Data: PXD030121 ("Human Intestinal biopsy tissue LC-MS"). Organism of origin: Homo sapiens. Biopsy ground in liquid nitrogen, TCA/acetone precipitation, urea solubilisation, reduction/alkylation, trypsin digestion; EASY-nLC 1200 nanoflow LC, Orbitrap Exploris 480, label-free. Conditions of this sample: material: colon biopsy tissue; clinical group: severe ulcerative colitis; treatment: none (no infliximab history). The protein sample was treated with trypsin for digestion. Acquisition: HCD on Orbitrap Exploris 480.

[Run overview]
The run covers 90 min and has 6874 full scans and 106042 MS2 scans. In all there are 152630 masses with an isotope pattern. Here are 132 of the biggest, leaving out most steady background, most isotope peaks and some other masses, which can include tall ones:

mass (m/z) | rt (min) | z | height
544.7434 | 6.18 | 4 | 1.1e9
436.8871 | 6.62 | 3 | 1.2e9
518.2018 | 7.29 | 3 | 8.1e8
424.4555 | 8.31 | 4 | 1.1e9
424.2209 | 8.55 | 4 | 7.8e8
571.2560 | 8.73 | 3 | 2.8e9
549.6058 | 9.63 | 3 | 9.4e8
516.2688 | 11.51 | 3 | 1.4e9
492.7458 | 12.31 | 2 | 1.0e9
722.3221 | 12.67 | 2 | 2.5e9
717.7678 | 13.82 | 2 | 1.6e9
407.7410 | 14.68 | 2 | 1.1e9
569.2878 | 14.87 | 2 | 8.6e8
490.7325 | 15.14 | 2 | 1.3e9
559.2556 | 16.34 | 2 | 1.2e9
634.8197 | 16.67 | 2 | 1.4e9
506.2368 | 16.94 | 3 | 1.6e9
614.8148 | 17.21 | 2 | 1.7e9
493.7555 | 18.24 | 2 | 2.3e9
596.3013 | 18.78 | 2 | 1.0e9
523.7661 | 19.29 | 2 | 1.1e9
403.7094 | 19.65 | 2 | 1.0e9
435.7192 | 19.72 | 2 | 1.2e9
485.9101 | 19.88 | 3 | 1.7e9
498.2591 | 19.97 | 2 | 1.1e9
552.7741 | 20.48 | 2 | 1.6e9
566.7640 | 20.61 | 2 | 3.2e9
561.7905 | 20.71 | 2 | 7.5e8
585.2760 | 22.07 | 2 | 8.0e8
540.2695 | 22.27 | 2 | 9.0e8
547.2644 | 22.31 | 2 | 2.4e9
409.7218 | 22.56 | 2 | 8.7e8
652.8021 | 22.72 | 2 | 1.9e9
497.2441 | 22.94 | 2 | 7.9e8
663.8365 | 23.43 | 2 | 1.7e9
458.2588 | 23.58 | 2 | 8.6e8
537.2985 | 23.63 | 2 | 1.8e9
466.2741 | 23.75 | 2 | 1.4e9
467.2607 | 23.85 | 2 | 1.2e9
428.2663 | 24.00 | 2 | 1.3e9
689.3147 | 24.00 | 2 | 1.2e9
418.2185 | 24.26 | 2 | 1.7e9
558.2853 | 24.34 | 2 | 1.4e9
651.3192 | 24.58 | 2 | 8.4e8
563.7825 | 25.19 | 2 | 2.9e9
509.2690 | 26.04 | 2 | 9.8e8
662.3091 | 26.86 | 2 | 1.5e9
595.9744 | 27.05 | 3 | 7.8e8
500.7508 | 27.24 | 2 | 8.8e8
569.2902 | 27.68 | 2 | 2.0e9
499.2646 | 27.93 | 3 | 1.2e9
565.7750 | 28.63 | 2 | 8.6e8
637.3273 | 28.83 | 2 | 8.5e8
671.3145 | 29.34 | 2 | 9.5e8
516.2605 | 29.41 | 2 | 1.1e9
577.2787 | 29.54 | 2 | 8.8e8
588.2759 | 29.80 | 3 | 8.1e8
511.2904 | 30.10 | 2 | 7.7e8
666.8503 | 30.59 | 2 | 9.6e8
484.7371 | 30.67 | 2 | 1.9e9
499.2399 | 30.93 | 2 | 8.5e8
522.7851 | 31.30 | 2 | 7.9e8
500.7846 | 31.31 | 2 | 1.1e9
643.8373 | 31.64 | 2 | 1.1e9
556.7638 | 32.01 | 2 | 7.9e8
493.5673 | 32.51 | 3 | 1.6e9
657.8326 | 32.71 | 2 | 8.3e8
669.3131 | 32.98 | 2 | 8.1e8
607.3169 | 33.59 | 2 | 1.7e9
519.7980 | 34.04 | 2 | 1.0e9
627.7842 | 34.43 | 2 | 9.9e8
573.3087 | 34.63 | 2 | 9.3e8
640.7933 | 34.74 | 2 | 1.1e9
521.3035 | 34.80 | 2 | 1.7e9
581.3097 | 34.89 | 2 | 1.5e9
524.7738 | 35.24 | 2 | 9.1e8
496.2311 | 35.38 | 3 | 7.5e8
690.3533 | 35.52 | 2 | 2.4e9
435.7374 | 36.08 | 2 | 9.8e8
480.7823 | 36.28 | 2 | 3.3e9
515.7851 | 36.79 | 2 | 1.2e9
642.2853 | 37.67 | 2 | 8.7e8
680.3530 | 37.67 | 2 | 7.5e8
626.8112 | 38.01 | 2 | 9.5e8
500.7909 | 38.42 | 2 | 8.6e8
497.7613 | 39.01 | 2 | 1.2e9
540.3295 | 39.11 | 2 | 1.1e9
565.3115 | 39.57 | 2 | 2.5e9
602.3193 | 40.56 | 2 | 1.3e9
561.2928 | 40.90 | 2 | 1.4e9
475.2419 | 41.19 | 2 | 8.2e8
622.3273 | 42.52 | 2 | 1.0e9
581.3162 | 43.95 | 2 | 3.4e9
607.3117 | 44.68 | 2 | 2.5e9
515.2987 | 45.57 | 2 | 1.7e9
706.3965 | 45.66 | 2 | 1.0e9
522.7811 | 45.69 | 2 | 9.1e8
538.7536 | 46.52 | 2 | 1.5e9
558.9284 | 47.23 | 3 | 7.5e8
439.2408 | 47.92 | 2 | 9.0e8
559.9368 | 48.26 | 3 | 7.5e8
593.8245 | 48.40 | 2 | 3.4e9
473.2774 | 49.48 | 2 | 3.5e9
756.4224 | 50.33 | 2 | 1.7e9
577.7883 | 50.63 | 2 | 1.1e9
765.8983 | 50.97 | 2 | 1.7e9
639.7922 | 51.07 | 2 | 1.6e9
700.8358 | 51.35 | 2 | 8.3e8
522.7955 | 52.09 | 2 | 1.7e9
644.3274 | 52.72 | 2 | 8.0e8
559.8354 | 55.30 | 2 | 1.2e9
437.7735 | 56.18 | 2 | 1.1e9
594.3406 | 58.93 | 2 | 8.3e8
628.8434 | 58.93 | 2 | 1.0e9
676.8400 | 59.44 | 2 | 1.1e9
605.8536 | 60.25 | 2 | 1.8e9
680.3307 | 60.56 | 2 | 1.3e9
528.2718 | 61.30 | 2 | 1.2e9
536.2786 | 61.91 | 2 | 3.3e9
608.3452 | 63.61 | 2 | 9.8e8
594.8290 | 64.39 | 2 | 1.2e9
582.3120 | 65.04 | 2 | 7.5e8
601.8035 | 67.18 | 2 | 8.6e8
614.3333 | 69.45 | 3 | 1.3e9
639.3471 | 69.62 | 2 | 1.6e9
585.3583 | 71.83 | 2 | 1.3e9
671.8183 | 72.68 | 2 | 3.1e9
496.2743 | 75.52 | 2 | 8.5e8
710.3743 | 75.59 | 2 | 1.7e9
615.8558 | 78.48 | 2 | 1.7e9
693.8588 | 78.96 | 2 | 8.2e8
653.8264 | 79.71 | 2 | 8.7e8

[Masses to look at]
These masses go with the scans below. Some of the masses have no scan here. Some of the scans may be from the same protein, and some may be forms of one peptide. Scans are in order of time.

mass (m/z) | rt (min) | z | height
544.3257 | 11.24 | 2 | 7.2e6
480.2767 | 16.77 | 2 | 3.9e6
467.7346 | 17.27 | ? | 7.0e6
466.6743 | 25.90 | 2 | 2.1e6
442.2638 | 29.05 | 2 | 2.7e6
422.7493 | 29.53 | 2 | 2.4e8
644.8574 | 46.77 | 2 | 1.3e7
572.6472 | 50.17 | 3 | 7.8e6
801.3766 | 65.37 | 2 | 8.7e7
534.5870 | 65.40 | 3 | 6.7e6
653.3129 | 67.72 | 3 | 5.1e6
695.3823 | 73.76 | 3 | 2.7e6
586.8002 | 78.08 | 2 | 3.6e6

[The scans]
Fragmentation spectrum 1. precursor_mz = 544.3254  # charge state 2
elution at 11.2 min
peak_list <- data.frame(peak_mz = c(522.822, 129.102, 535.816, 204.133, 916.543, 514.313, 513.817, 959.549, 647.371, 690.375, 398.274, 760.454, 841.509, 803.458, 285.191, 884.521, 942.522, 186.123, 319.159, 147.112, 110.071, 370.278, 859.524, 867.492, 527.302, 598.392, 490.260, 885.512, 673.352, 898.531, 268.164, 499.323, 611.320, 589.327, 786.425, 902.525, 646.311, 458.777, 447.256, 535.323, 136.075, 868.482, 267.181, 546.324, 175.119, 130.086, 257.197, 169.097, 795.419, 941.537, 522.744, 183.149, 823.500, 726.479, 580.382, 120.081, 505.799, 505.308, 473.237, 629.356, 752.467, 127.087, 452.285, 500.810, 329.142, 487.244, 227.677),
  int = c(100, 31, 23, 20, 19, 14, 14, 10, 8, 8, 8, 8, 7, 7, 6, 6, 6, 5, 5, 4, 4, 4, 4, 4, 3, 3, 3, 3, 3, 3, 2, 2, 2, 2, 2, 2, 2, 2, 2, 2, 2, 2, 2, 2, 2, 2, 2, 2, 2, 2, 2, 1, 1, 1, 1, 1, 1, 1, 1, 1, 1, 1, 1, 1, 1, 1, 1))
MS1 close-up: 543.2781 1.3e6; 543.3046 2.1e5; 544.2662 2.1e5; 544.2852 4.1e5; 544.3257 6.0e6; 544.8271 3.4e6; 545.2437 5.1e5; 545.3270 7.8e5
Call: KGVITVK[Carbamyl]DGK [very likely]
Source protein: 60 kDa heat shock protein, mitochondrial (HSPD1, P10809)
Explained peaks: 147.11: y1, 204.13: y2, 319.16: y3, 490.26: y4, 589.33: y5, 690.38: y6, 803.46: y7, 902.53: y8, 959.55: y9, 186.12: b2, 285.19: b3, 398.27: b4, 499.32: b5, 598.39: b6, 884.52: b8, 941.54: b9, 129.10: y1-H2O, 130.09: y1-NH3, 473.24: y4-NH3, 673.35: y6-NH3, 786.43: y7-NH3, 942.52: y9-NH3, 169.10: b2-NH3, 267.18: b3-H2O, 268.16: b3-NH3, 580.38: b6-H2O, 752.47: b7-NH3, 867.49: b8-NH3, 257.20: a3, 370.28: a4, 535.32: p-H2O^2, 535.82: p-NH3^2

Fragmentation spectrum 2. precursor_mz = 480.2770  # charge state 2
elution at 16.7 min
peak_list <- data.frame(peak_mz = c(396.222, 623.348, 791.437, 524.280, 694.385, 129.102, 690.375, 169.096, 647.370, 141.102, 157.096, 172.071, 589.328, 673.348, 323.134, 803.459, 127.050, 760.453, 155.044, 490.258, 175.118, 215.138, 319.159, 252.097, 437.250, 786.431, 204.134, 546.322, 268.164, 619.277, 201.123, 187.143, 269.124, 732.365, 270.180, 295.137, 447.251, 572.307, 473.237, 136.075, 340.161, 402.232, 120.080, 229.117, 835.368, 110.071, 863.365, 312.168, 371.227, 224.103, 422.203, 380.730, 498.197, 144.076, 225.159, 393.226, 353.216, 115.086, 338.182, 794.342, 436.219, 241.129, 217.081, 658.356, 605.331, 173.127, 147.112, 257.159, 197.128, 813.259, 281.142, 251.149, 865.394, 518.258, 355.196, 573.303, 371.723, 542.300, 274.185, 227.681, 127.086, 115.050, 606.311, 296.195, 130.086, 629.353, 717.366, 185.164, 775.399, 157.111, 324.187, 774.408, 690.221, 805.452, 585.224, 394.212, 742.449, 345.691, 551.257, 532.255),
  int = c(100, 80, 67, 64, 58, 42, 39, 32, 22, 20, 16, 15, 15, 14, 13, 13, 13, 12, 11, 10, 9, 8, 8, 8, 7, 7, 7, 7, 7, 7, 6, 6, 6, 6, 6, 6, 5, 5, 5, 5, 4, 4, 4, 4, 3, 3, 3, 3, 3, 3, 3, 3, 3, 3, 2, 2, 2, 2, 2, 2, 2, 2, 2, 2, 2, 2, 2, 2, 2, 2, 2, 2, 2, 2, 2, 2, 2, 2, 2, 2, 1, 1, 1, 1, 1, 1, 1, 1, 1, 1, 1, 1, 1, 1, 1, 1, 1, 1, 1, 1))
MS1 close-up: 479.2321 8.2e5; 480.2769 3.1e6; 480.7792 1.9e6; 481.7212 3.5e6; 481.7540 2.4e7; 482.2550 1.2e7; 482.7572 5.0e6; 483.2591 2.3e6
Against scan 1, this peptide measures about 128.10 Da lighter. Shared peaks include scan 1's y1, y2, y3, y4, y5, y6 and y7. Moved by the same mass: scan 1's b3 to 157.10 (b2 here), b4 to 270.18 (b3 here), b5 to 371.23 (b4 here).
Call: GVITVK[Carbamyl]DGK [very likely]
Source protein: 60 kDa heat shock protein, mitochondrial (HSPD1, P10809)
Explained peaks: 147.11: y1, 204.13: y2, 319.16: y3, 490.26: y4, 589.33: y5, 690.38: y6, 345.69: y6^2, 803.46: y7, 402.23: y7^2, 157.10: b2, 270.18: b3, 371.23: b4, 130.09: y1-NH3, 473.24: y4-NH3, 572.31: y5-NH3, 673.35: y6-NH3, 786.43: y7-NH3, 393.23: y7-H2O^2, 353.22: b4-H2O, 129.10: a2

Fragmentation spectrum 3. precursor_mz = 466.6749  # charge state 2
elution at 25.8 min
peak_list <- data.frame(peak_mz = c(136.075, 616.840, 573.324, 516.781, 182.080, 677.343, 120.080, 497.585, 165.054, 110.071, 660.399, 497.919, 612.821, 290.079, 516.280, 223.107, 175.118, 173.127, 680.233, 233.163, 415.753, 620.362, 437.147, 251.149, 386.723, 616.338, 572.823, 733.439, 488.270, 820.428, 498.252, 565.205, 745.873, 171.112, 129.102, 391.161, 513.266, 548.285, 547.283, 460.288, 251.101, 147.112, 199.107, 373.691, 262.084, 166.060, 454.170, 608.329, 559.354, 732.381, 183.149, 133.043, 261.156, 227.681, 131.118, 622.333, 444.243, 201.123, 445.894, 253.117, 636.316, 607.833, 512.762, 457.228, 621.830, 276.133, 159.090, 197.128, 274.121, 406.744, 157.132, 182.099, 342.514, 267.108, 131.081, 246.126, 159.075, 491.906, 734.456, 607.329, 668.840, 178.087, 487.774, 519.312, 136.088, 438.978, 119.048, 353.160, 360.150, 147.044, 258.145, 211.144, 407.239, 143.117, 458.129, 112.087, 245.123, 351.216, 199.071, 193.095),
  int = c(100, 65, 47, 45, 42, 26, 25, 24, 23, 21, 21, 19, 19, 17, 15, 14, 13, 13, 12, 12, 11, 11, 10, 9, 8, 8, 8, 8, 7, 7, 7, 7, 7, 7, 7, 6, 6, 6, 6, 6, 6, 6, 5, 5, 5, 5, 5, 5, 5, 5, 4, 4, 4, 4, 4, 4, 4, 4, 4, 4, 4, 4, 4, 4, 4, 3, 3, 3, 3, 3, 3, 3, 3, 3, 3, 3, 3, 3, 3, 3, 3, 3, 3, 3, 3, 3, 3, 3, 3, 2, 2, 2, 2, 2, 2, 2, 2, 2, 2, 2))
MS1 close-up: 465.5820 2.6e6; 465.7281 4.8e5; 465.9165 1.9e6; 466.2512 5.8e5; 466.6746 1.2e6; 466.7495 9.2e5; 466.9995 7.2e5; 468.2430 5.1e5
Call: C[Carbamidomethyl]EFQDAY [long shot]
Source protein: 60 kDa heat shock protein, mitochondrial (HSPD1, P10809), if the peptide is right
Explained peaks: 182.08: y1, 253.12: y2, 290.08: b2, 437.15: b3, 565.21: b4, 680.23: b5, 133.04: a1, 262.08: a2, 391.16: internal FQD, 120.08: F immonium, 136.08: Y immonium

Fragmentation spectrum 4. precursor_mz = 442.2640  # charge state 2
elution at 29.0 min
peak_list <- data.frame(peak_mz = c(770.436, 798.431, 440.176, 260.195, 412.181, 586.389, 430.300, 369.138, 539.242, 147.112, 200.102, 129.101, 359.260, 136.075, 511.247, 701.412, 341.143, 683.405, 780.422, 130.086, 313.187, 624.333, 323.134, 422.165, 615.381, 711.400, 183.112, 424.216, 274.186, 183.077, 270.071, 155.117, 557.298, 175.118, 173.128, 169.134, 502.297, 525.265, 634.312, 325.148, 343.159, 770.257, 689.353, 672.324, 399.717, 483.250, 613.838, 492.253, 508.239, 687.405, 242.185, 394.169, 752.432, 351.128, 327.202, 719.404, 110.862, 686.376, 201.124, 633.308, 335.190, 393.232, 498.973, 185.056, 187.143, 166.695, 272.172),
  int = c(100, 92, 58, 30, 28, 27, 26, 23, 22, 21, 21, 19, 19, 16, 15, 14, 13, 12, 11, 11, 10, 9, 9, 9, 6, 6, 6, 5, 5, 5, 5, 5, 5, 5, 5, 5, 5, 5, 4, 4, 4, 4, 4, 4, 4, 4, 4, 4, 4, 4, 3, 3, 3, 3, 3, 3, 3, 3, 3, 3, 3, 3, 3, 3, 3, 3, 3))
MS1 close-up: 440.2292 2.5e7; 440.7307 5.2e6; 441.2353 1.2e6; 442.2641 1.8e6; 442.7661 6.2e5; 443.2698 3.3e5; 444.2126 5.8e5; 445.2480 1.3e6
Call: LS[Dehydrated]DGVAVLK [likely]; else LSD[Dehydrated]GVAVLK [long shot]
Too few site-determining ions to place the modification firmly.
Source protein: 60 kDa heat shock protein, mitochondrial (HSPD1, P10809)
Explained peaks (best match): 147.11: y1, 260.20: y2, 359.26: y3, 430.30: y4, 586.39: y6, 701.41: y7, 770.44: y8, 183.11: b2, 525.27: b6, 624.33: b7, 129.10: y1-H2O, 130.09: y1-NH3, 242.19: y2-H2O, 683.41: y7-H2O, 752.43: y8-H2O, 719.40: b8-H2O, 155.12: a2, 327.20: internal GVAV, 341.14: internal S[Dehydrated]DGV, 343.16: internal DGVA

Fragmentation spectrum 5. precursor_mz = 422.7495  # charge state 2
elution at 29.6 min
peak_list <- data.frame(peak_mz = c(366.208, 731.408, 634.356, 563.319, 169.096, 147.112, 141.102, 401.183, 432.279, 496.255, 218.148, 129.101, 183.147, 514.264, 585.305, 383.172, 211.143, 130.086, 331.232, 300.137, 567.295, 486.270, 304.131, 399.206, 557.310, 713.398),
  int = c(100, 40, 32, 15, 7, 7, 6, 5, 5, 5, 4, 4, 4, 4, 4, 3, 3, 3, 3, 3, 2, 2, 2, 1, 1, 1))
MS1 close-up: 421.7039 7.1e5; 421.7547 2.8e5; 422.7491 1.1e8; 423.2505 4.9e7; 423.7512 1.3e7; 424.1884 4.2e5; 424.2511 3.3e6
Call: IPAMTIAK [near certain]
Source protein: 60 kDa heat shock protein, mitochondrial (HSPD1, P10809)
Explained peaks: 147.11: y1, 218.15: y2, 331.23: y3, 432.28: y4, 563.32: y5, 634.36: y6, 731.41: y7, 366.21: y7^2, 211.14: b2, 514.26: b5, 129.10: y1-H2O, 130.09: y1-NH3, 713.40: y7-H2O, 496.26: b5-H2O, 183.15: a2, 486.27: a5, 141.10: internal PA-CO, 169.10: internal PA, 300.14: internal PAM, 304.13: internal AMT, 401.18: internal PAMT, 585.31: internal PAMTIA

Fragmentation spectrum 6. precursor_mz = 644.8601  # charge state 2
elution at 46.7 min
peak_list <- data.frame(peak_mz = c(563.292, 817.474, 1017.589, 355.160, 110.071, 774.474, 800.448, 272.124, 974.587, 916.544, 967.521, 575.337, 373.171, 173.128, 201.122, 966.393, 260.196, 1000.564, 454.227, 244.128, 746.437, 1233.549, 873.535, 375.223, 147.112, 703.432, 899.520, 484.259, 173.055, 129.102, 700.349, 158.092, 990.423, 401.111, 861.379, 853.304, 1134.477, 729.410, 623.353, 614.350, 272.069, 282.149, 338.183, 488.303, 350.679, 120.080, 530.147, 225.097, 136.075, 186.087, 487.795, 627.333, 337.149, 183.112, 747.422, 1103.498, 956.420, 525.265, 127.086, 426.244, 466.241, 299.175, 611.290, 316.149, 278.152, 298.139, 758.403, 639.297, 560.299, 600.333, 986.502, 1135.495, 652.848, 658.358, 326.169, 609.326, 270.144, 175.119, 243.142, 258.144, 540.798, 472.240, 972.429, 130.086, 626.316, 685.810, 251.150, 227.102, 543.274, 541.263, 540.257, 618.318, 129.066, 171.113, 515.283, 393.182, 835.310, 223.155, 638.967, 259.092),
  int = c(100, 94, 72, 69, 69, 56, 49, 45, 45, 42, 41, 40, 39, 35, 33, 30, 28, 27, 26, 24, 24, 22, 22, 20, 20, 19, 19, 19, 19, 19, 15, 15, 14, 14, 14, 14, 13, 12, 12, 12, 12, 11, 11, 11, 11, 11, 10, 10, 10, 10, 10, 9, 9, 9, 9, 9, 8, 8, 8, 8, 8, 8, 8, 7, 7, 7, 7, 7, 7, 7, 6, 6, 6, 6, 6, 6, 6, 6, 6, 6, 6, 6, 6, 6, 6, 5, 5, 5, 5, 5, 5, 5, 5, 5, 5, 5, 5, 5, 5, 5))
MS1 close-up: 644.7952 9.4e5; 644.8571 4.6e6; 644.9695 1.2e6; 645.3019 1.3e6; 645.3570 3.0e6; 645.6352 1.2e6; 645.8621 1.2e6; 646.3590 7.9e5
Call: DGVTVAK[Carbamyl]SIDLK [very likely]
Source protein: 60 kDa heat shock protein, mitochondrial (HSPD1, P10809)
Explained peaks: 147.11: y1, 260.20: y2, 375.22: y3, 488.30: y4, 575.34: y5, 746.44: y6, 817.47: y7, 916.54: y8, 1017.59: y9, 173.06: b2, 272.12: b3, 373.17: b4, 472.24: b5, 543.27: b6, 129.10: y1-H2O, 130.09: y1-NH3, 729.41: y6-NH3, 800.45: y7-NH3, 899.52: y8-NH3, 1000.56: y9-NH3, 355.16: b4-H2O, 454.23: b5-H2O, 525.27: b6-H2O, 563.29: b11-NH3^2, 244.13: a3, 515.28: a6, 171.11: internal VA, 173.13: internal VT-CO, 183.11: internal VT-H2O, 201.12: internal VT, 243.14: internal AK[Carbamyl], 258.14: internal GVT, 298.14: internal SID-H2O, 316.15: internal SID

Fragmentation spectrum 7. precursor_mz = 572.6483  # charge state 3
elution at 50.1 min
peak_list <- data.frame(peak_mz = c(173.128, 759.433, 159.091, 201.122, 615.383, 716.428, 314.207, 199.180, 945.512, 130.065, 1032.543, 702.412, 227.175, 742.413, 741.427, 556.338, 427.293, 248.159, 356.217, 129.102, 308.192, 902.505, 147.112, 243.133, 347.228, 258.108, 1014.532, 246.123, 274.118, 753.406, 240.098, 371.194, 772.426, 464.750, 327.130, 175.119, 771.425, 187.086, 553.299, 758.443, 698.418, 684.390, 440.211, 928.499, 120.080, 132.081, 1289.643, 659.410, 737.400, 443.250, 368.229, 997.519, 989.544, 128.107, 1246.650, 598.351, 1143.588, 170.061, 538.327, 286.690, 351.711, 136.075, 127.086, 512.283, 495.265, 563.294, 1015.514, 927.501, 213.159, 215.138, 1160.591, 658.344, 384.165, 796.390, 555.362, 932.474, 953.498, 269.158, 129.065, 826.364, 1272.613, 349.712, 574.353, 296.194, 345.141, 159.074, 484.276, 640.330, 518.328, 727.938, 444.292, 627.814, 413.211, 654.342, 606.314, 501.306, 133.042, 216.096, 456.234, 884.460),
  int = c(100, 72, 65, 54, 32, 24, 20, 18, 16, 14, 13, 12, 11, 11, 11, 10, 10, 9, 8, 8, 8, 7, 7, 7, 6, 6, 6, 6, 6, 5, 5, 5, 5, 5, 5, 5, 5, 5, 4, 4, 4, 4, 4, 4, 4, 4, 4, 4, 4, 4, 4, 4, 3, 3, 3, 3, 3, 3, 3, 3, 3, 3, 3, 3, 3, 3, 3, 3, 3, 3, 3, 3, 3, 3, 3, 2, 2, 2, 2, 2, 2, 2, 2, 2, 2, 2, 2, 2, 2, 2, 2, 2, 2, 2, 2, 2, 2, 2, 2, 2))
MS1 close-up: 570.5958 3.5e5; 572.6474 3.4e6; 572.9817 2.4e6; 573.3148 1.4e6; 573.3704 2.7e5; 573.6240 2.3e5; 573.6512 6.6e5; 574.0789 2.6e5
Call: TVIIEQSWGSPK[Carbamyl]VTK [very likely]
Source protein: 60 kDa heat shock protein, mitochondrial (HSPD1, P10809)
Explained peaks: 147.11: y1, 248.16: y2, 347.23: y3, 518.33: y4, 615.38: y5, 308.19: y5^2, 702.41: y6, 351.71: y6^2, 759.43: y7, 945.51: y8, 1032.54: y9, 1160.59: y10, 1289.64: y11, 201.12: b2, 314.21: b3, 427.29: b4, 556.34: b5, 684.39: b6, 771.43: b7, 1014.53: b9, 129.10: y1-H2O, 501.31: y4-NH3, 598.35: y5-NH3, 741.43: y7-H2O, 742.41: y7-NH3, 927.50: y8-H2O, 464.75: y8-NH3^2, 1015.51: y9-NH3, 1143.59: y10-NH3, 1272.61: y11-NH3, 296.19: b3-H2O, 538.33: b5-H2O, 753.41: b7-H2O, 173.13: a2, 199.18: internal II-CO, 213.16: internal VI, 215.14: internal IE-CO, 216.10: internal QS, 227.18: internal II, 240.10: internal EQ-H2O, 243.13: internal IE, 246.12: internal SW-CO, 258.11: internal EQ, 269.16: internal PK[Carbamyl], 274.12: internal SW, 327.13: internal EQS-H2O, 345.14: internal EQS, 356.22: internal IIE, 368.23: internal PK[Carbamyl]V, 371.19: internal IEQ, 413.21: internal GSPK[Carbamyl], 484.28: internal IIEQ, 159.09: W immonium

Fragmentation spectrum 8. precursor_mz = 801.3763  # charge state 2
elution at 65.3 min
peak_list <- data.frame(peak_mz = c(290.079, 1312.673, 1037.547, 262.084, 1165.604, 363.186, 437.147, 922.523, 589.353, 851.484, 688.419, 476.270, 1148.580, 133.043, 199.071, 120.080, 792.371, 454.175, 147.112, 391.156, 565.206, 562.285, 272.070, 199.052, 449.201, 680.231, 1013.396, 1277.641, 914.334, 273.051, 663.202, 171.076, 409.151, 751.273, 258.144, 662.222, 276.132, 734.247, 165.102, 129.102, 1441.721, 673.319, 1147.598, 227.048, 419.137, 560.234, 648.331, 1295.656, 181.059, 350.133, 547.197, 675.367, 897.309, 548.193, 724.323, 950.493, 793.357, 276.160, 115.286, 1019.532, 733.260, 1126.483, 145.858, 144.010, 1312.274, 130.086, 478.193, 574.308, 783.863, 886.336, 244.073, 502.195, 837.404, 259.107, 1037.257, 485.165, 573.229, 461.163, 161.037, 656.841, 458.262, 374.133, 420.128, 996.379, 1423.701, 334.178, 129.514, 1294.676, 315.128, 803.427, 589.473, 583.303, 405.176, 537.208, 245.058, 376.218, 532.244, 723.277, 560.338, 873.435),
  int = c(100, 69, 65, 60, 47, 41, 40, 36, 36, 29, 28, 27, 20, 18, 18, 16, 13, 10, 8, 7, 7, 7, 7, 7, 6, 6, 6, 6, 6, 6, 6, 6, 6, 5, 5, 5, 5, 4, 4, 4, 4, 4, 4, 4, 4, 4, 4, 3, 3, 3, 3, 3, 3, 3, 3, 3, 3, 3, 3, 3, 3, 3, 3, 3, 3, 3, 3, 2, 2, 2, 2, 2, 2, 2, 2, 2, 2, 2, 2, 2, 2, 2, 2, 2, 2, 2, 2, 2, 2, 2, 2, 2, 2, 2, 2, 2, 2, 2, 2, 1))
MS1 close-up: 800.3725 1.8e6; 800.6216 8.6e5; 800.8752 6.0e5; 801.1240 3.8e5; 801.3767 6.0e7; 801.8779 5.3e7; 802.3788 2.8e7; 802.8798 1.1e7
Call: C[Carbamidomethyl]EFQDAYVLLSEK [near certain]
Source protein: 60 kDa heat shock protein, mitochondrial (HSPD1, P10809)
Explained peaks: 147.11: y1, 363.19: y3, 476.27: y4, 589.35: y5, 688.42: y6, 851.48: y7, 922.52: y8, 1037.55: y9, 1165.60: y10, 583.30: y10^2, 1312.67: y11, 656.84: y11^2, 1441.72: y12, 290.08: b2, 437.15: b3, 565.21: b4, 680.23: b5, 751.27: b6, 914.33: b7, 1013.40: b8, 1126.48: b9, 129.10: y1-H2O, 130.09: y1-NH3, 258.14: y2-H2O, 458.26: y4-H2O, 1019.53: y9-H2O, 1147.60: y10-H2O, 1148.58: y10-NH3, 1295.66: y11-NH3, 648.33: y11-NH3^2, 1423.70: y12-H2O, 272.07: b2-H2O, 419.14: b3-H2O, 547.20: b4-H2O, 662.22: b5-H2O, 663.20: b5-NH3, 733.26: b6-H2O, 734.25: b6-NH3, 897.31: b7-NH3, 996.38: b8-NH3, 133.04: a1, 262.08: a2, 409.15: a3, 537.21: a4, 723.28: a6, 886.34: a7, 792.37: p-H2O^2, 276.13: internal FQ, 315.13: internal QDA, 334.18: internal AYV, 350.13: internal DAY, 376.22: internal YVL, 405.18: internal EFQ, 449.20: internal DAYV, 478.19: internal QDAY, 120.08: F immonium

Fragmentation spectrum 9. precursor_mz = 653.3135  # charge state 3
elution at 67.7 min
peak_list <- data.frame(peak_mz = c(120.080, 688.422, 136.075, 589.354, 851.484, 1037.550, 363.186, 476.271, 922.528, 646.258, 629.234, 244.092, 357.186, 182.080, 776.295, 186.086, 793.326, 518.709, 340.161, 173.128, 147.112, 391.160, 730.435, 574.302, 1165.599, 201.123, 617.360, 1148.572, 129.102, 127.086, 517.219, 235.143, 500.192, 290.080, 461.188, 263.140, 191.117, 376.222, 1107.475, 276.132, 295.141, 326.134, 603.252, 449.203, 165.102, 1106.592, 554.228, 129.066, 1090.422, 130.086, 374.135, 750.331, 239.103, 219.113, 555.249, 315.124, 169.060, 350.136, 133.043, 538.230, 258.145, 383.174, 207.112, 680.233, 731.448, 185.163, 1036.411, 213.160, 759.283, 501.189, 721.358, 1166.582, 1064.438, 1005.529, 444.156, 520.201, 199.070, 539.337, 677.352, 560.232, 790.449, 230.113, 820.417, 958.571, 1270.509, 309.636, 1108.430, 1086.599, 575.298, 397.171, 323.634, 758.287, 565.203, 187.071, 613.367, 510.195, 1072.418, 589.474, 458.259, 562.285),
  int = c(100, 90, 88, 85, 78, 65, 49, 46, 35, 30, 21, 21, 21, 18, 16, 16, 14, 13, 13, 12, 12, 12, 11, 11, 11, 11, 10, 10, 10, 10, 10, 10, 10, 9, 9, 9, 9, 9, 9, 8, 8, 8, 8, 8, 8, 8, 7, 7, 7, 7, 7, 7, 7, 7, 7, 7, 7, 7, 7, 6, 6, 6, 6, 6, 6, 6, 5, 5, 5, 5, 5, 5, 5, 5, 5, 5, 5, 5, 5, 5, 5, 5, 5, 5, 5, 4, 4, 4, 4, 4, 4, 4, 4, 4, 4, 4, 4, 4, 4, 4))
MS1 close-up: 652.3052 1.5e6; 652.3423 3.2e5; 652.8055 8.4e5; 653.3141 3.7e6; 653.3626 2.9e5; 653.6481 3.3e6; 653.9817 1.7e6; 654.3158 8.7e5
Compared with scan 8, this peptide measures about 356.18 Da heavier. Shared peaks include scan 8's y3, y4, y5, y6, y7, y8, y9 and y10. Shifted by that mass: that scan's b2 to 646.26 (b5 here), b3 to 793.33 (b6 here), b5 to 1036.41 (b8 here), b7 to 1270.51 (b10 here).
Call: GQK[Carbamyl]C[Carbamidomethyl]EFQDAYVLLSEK [very likely]
Source protein: 60 kDa heat shock protein, mitochondrial (HSPD1, P10809)
Explained peaks: 147.11: y1, 363.19: y3, 476.27: y4, 589.35: y5, 688.42: y6, 851.48: y7, 922.53: y8, 1037.55: y9, 1165.60: y10, 721.36: y12^2, 186.09: b2, 357.19: b3, 517.22: b4, 646.26: b5, 323.63: b5^2, 793.33: b6, 397.17: b6^2, 1036.41: b8, 518.71: b8^2, 554.23: b9^2, 1270.51: b10, 129.10: y1-H2O, 130.09: y1-NH3, 258.15: y2-H2O, 458.26: y4-H2O, 1148.57: y10-NH3, 574.30: y10-H2O^2, 169.06: b2-NH3, 340.16: b3-NH3, 500.19: b4-NH3, 629.23: b5-NH3, 315.12: b5-NH3^2, 776.30: b6-NH3, 510.20: b8-NH3^2, 1090.42: b9-NH3, 173.13: internal LS-CO, 185.16: internal VL-CO, 187.07: internal DA, 201.12: internal LS, 213.16: internal VL, 235.14: internal YV-CO, 244.09: internal QD, 263.14: internal YV, 276.13: internal FQ, 290.08: internal C[Carbamidomethyl]E, 350.14: internal DAY, 376.22: internal YVL, 391.16: internal FQD, 449.20: internal DAYV, 520.20: internal EFQD, 565.20: internal C[Carbamidomethyl]EFQ, 120.08: F immonium, 133.04: C(cam) immonium, 136.08: Y immonium

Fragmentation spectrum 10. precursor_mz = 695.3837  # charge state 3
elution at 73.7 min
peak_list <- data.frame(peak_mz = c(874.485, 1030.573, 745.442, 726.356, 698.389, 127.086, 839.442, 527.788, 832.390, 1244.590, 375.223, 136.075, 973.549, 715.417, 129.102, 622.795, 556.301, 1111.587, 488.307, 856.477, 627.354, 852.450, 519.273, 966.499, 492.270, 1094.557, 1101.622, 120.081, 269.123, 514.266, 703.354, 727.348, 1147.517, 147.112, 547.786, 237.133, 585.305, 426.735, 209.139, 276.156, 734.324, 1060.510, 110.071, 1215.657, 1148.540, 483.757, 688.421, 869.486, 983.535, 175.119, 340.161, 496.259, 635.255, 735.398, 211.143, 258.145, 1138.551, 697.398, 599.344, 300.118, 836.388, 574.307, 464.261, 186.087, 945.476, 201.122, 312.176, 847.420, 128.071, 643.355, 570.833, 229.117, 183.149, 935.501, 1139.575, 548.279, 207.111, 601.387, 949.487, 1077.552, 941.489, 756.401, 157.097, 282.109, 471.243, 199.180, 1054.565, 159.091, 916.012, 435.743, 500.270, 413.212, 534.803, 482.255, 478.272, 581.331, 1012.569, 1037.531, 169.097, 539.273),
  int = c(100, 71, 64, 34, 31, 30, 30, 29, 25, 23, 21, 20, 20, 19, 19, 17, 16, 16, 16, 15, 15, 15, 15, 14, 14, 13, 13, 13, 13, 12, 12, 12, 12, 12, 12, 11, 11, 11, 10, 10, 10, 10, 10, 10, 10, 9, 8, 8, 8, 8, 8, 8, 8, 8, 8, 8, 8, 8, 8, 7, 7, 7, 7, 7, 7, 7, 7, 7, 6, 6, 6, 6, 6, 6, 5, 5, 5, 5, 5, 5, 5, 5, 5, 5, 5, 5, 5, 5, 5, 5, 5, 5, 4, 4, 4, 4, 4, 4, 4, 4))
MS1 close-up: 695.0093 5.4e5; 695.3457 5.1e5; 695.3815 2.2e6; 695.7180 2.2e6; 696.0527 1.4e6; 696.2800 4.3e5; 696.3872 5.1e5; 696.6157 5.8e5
Relative to scan 5, the neutral mass is about 1239.64 Da heavier. Shared peaks include scan 5's b2, b5 and y1.
Call: IPAMTIAK[Carbamyl]NAGVEGSLIVEK [very likely]
Source protein: 60 kDa heat shock protein, mitochondrial (HSPD1, P10809)
Explained peaks: 147.11: y1, 276.16: y2, 375.22: y3, 488.31: y4, 601.39: y5, 688.42: y6, 745.44: y7, 874.49: y8, 973.55: y9, 1030.57: y10, 1101.62: y11, 1215.66: y12, 211.14: b2, 514.27: b5, 627.35: b6, 698.39: b7, 869.49: b8, 983.54: b9, 492.27: b9^2, 1054.57: b10, 527.79: b10^2, 1111.59: b11, 556.30: b11^2, 129.10: y1-H2O, 258.15: y2-H2O, 856.48: y8-H2O, 478.27: y9-H2O^2, 1012.57: y10-H2O, 496.26: b5-H2O, 852.45: b8-NH3, 426.74: b8-NH3^2, 966.50: b9-NH3, 483.76: b9-NH3^2, 1037.53: b10-NH3, 519.27: b10-NH3^2, 1094.56: b11-NH3, 547.79: b11-NH3^2, 183.15: a2, 157.10: internal GV, 169.10: internal PA, 186.09: internal NA, 201.12: internal SL, 229.12: internal VE, 585.31: internal PAMTIA

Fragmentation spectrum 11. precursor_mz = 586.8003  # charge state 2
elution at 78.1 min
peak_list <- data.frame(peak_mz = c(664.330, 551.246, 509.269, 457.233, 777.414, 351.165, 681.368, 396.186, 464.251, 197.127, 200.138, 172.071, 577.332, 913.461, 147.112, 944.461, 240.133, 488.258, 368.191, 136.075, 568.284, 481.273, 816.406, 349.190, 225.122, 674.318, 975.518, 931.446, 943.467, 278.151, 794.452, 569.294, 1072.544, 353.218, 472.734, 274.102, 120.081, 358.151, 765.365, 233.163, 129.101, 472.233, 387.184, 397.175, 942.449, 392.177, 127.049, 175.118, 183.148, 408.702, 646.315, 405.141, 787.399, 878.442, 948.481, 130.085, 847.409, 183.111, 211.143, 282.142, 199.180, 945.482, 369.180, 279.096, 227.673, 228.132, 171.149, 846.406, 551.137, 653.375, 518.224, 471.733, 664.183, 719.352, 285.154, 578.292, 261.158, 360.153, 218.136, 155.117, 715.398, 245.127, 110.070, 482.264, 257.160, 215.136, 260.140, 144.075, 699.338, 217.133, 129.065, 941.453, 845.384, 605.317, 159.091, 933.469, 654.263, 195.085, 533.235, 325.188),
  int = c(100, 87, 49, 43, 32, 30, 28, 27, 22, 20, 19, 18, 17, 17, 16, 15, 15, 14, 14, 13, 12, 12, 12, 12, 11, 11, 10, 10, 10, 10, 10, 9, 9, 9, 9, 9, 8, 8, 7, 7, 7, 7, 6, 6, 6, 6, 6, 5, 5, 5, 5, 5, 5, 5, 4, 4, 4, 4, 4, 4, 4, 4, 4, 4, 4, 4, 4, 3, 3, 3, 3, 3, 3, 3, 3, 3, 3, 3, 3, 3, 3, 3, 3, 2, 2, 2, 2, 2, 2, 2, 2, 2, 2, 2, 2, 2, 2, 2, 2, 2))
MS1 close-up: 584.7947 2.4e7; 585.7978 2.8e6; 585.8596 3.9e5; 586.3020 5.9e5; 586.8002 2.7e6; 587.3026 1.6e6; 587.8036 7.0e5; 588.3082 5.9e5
Call: [Glu->pyro-Glu]-EIGNIISDAMK [likely]
Source protein: 60 kDa heat shock protein, mitochondrial (HSPD1, P10809), if the peptide is right
Explained peaks: 147.11: y1, 278.15: y2, 349.19: y3, 551.25: y5, 664.33: y6, 777.41: y7, 948.48: y9, 225.12: b2, 282.14: b3, 396.19: b4, 509.27: b5, 129.10: y1-H2O, 130.09: y1-NH3, 260.14: y2-H2O, 533.24: y5-H2O, 646.32: y6-H2O, 931.45: y9-NH3, 197.13: a2, 368.19: a4, 481.27: a5, 578.29: p-NH3^2, 144.08: internal GN-CO, 172.07: internal GN, 200.14: internal NI-CO, 228.13: internal NI, 274.10: internal SDA, 285.15: internal IGN, 387.18: internal ISDA, 405.14: internal SDAM

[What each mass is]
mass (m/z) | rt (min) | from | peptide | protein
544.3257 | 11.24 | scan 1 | KGVITVK[Carbamyl]DGK | HSPD1
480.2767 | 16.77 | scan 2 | GVITVK[Carbamyl]DGK | HSPD1
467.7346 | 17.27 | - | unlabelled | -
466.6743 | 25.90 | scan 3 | C[Carbamidomethyl]EFQDAY (only a guess) | HSPD1, if the peptide is right
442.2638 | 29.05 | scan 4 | LS[Dehydrated]DGVAVLK (site uncertain) | HSPD1
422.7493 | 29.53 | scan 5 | IPAMTIAK | HSPD1
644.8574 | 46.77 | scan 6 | DGVTVAK[Carbamyl]SIDLK | HSPD1
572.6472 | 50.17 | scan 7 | TVIIEQSWGSPK[Carbamyl]VTK | HSPD1
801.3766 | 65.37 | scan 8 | C[Carbamidomethyl]EFQDAYVLLSEK | HSPD1
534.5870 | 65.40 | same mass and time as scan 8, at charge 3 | C[Carbamidomethyl]EFQDAYVLLSEK | HSPD1
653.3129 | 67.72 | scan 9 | GQK[Carbamyl]C[Carbamidomethyl]EFQDAYVLLSEK | HSPD1
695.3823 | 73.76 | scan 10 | IPAMTIAK[Carbamyl]NAGVEGSLIVEK | HSPD1
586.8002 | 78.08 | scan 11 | [Glu->pyro-Glu]-EIGNIISDAMK (uncertain) | HSPD1, if the peptide is right

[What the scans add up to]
- Scans 1, 2, 4, 5, 6, 7, 8, 9 and 10: 9 peptides of 60 kDa heat shock protein, mitochondrial (HSPD1, P10809). These scans cover residues 61-87, 196-205, 234-249, 397-405 and 474-493 of its 573 residues. Scans 3 and 11 may belong here too.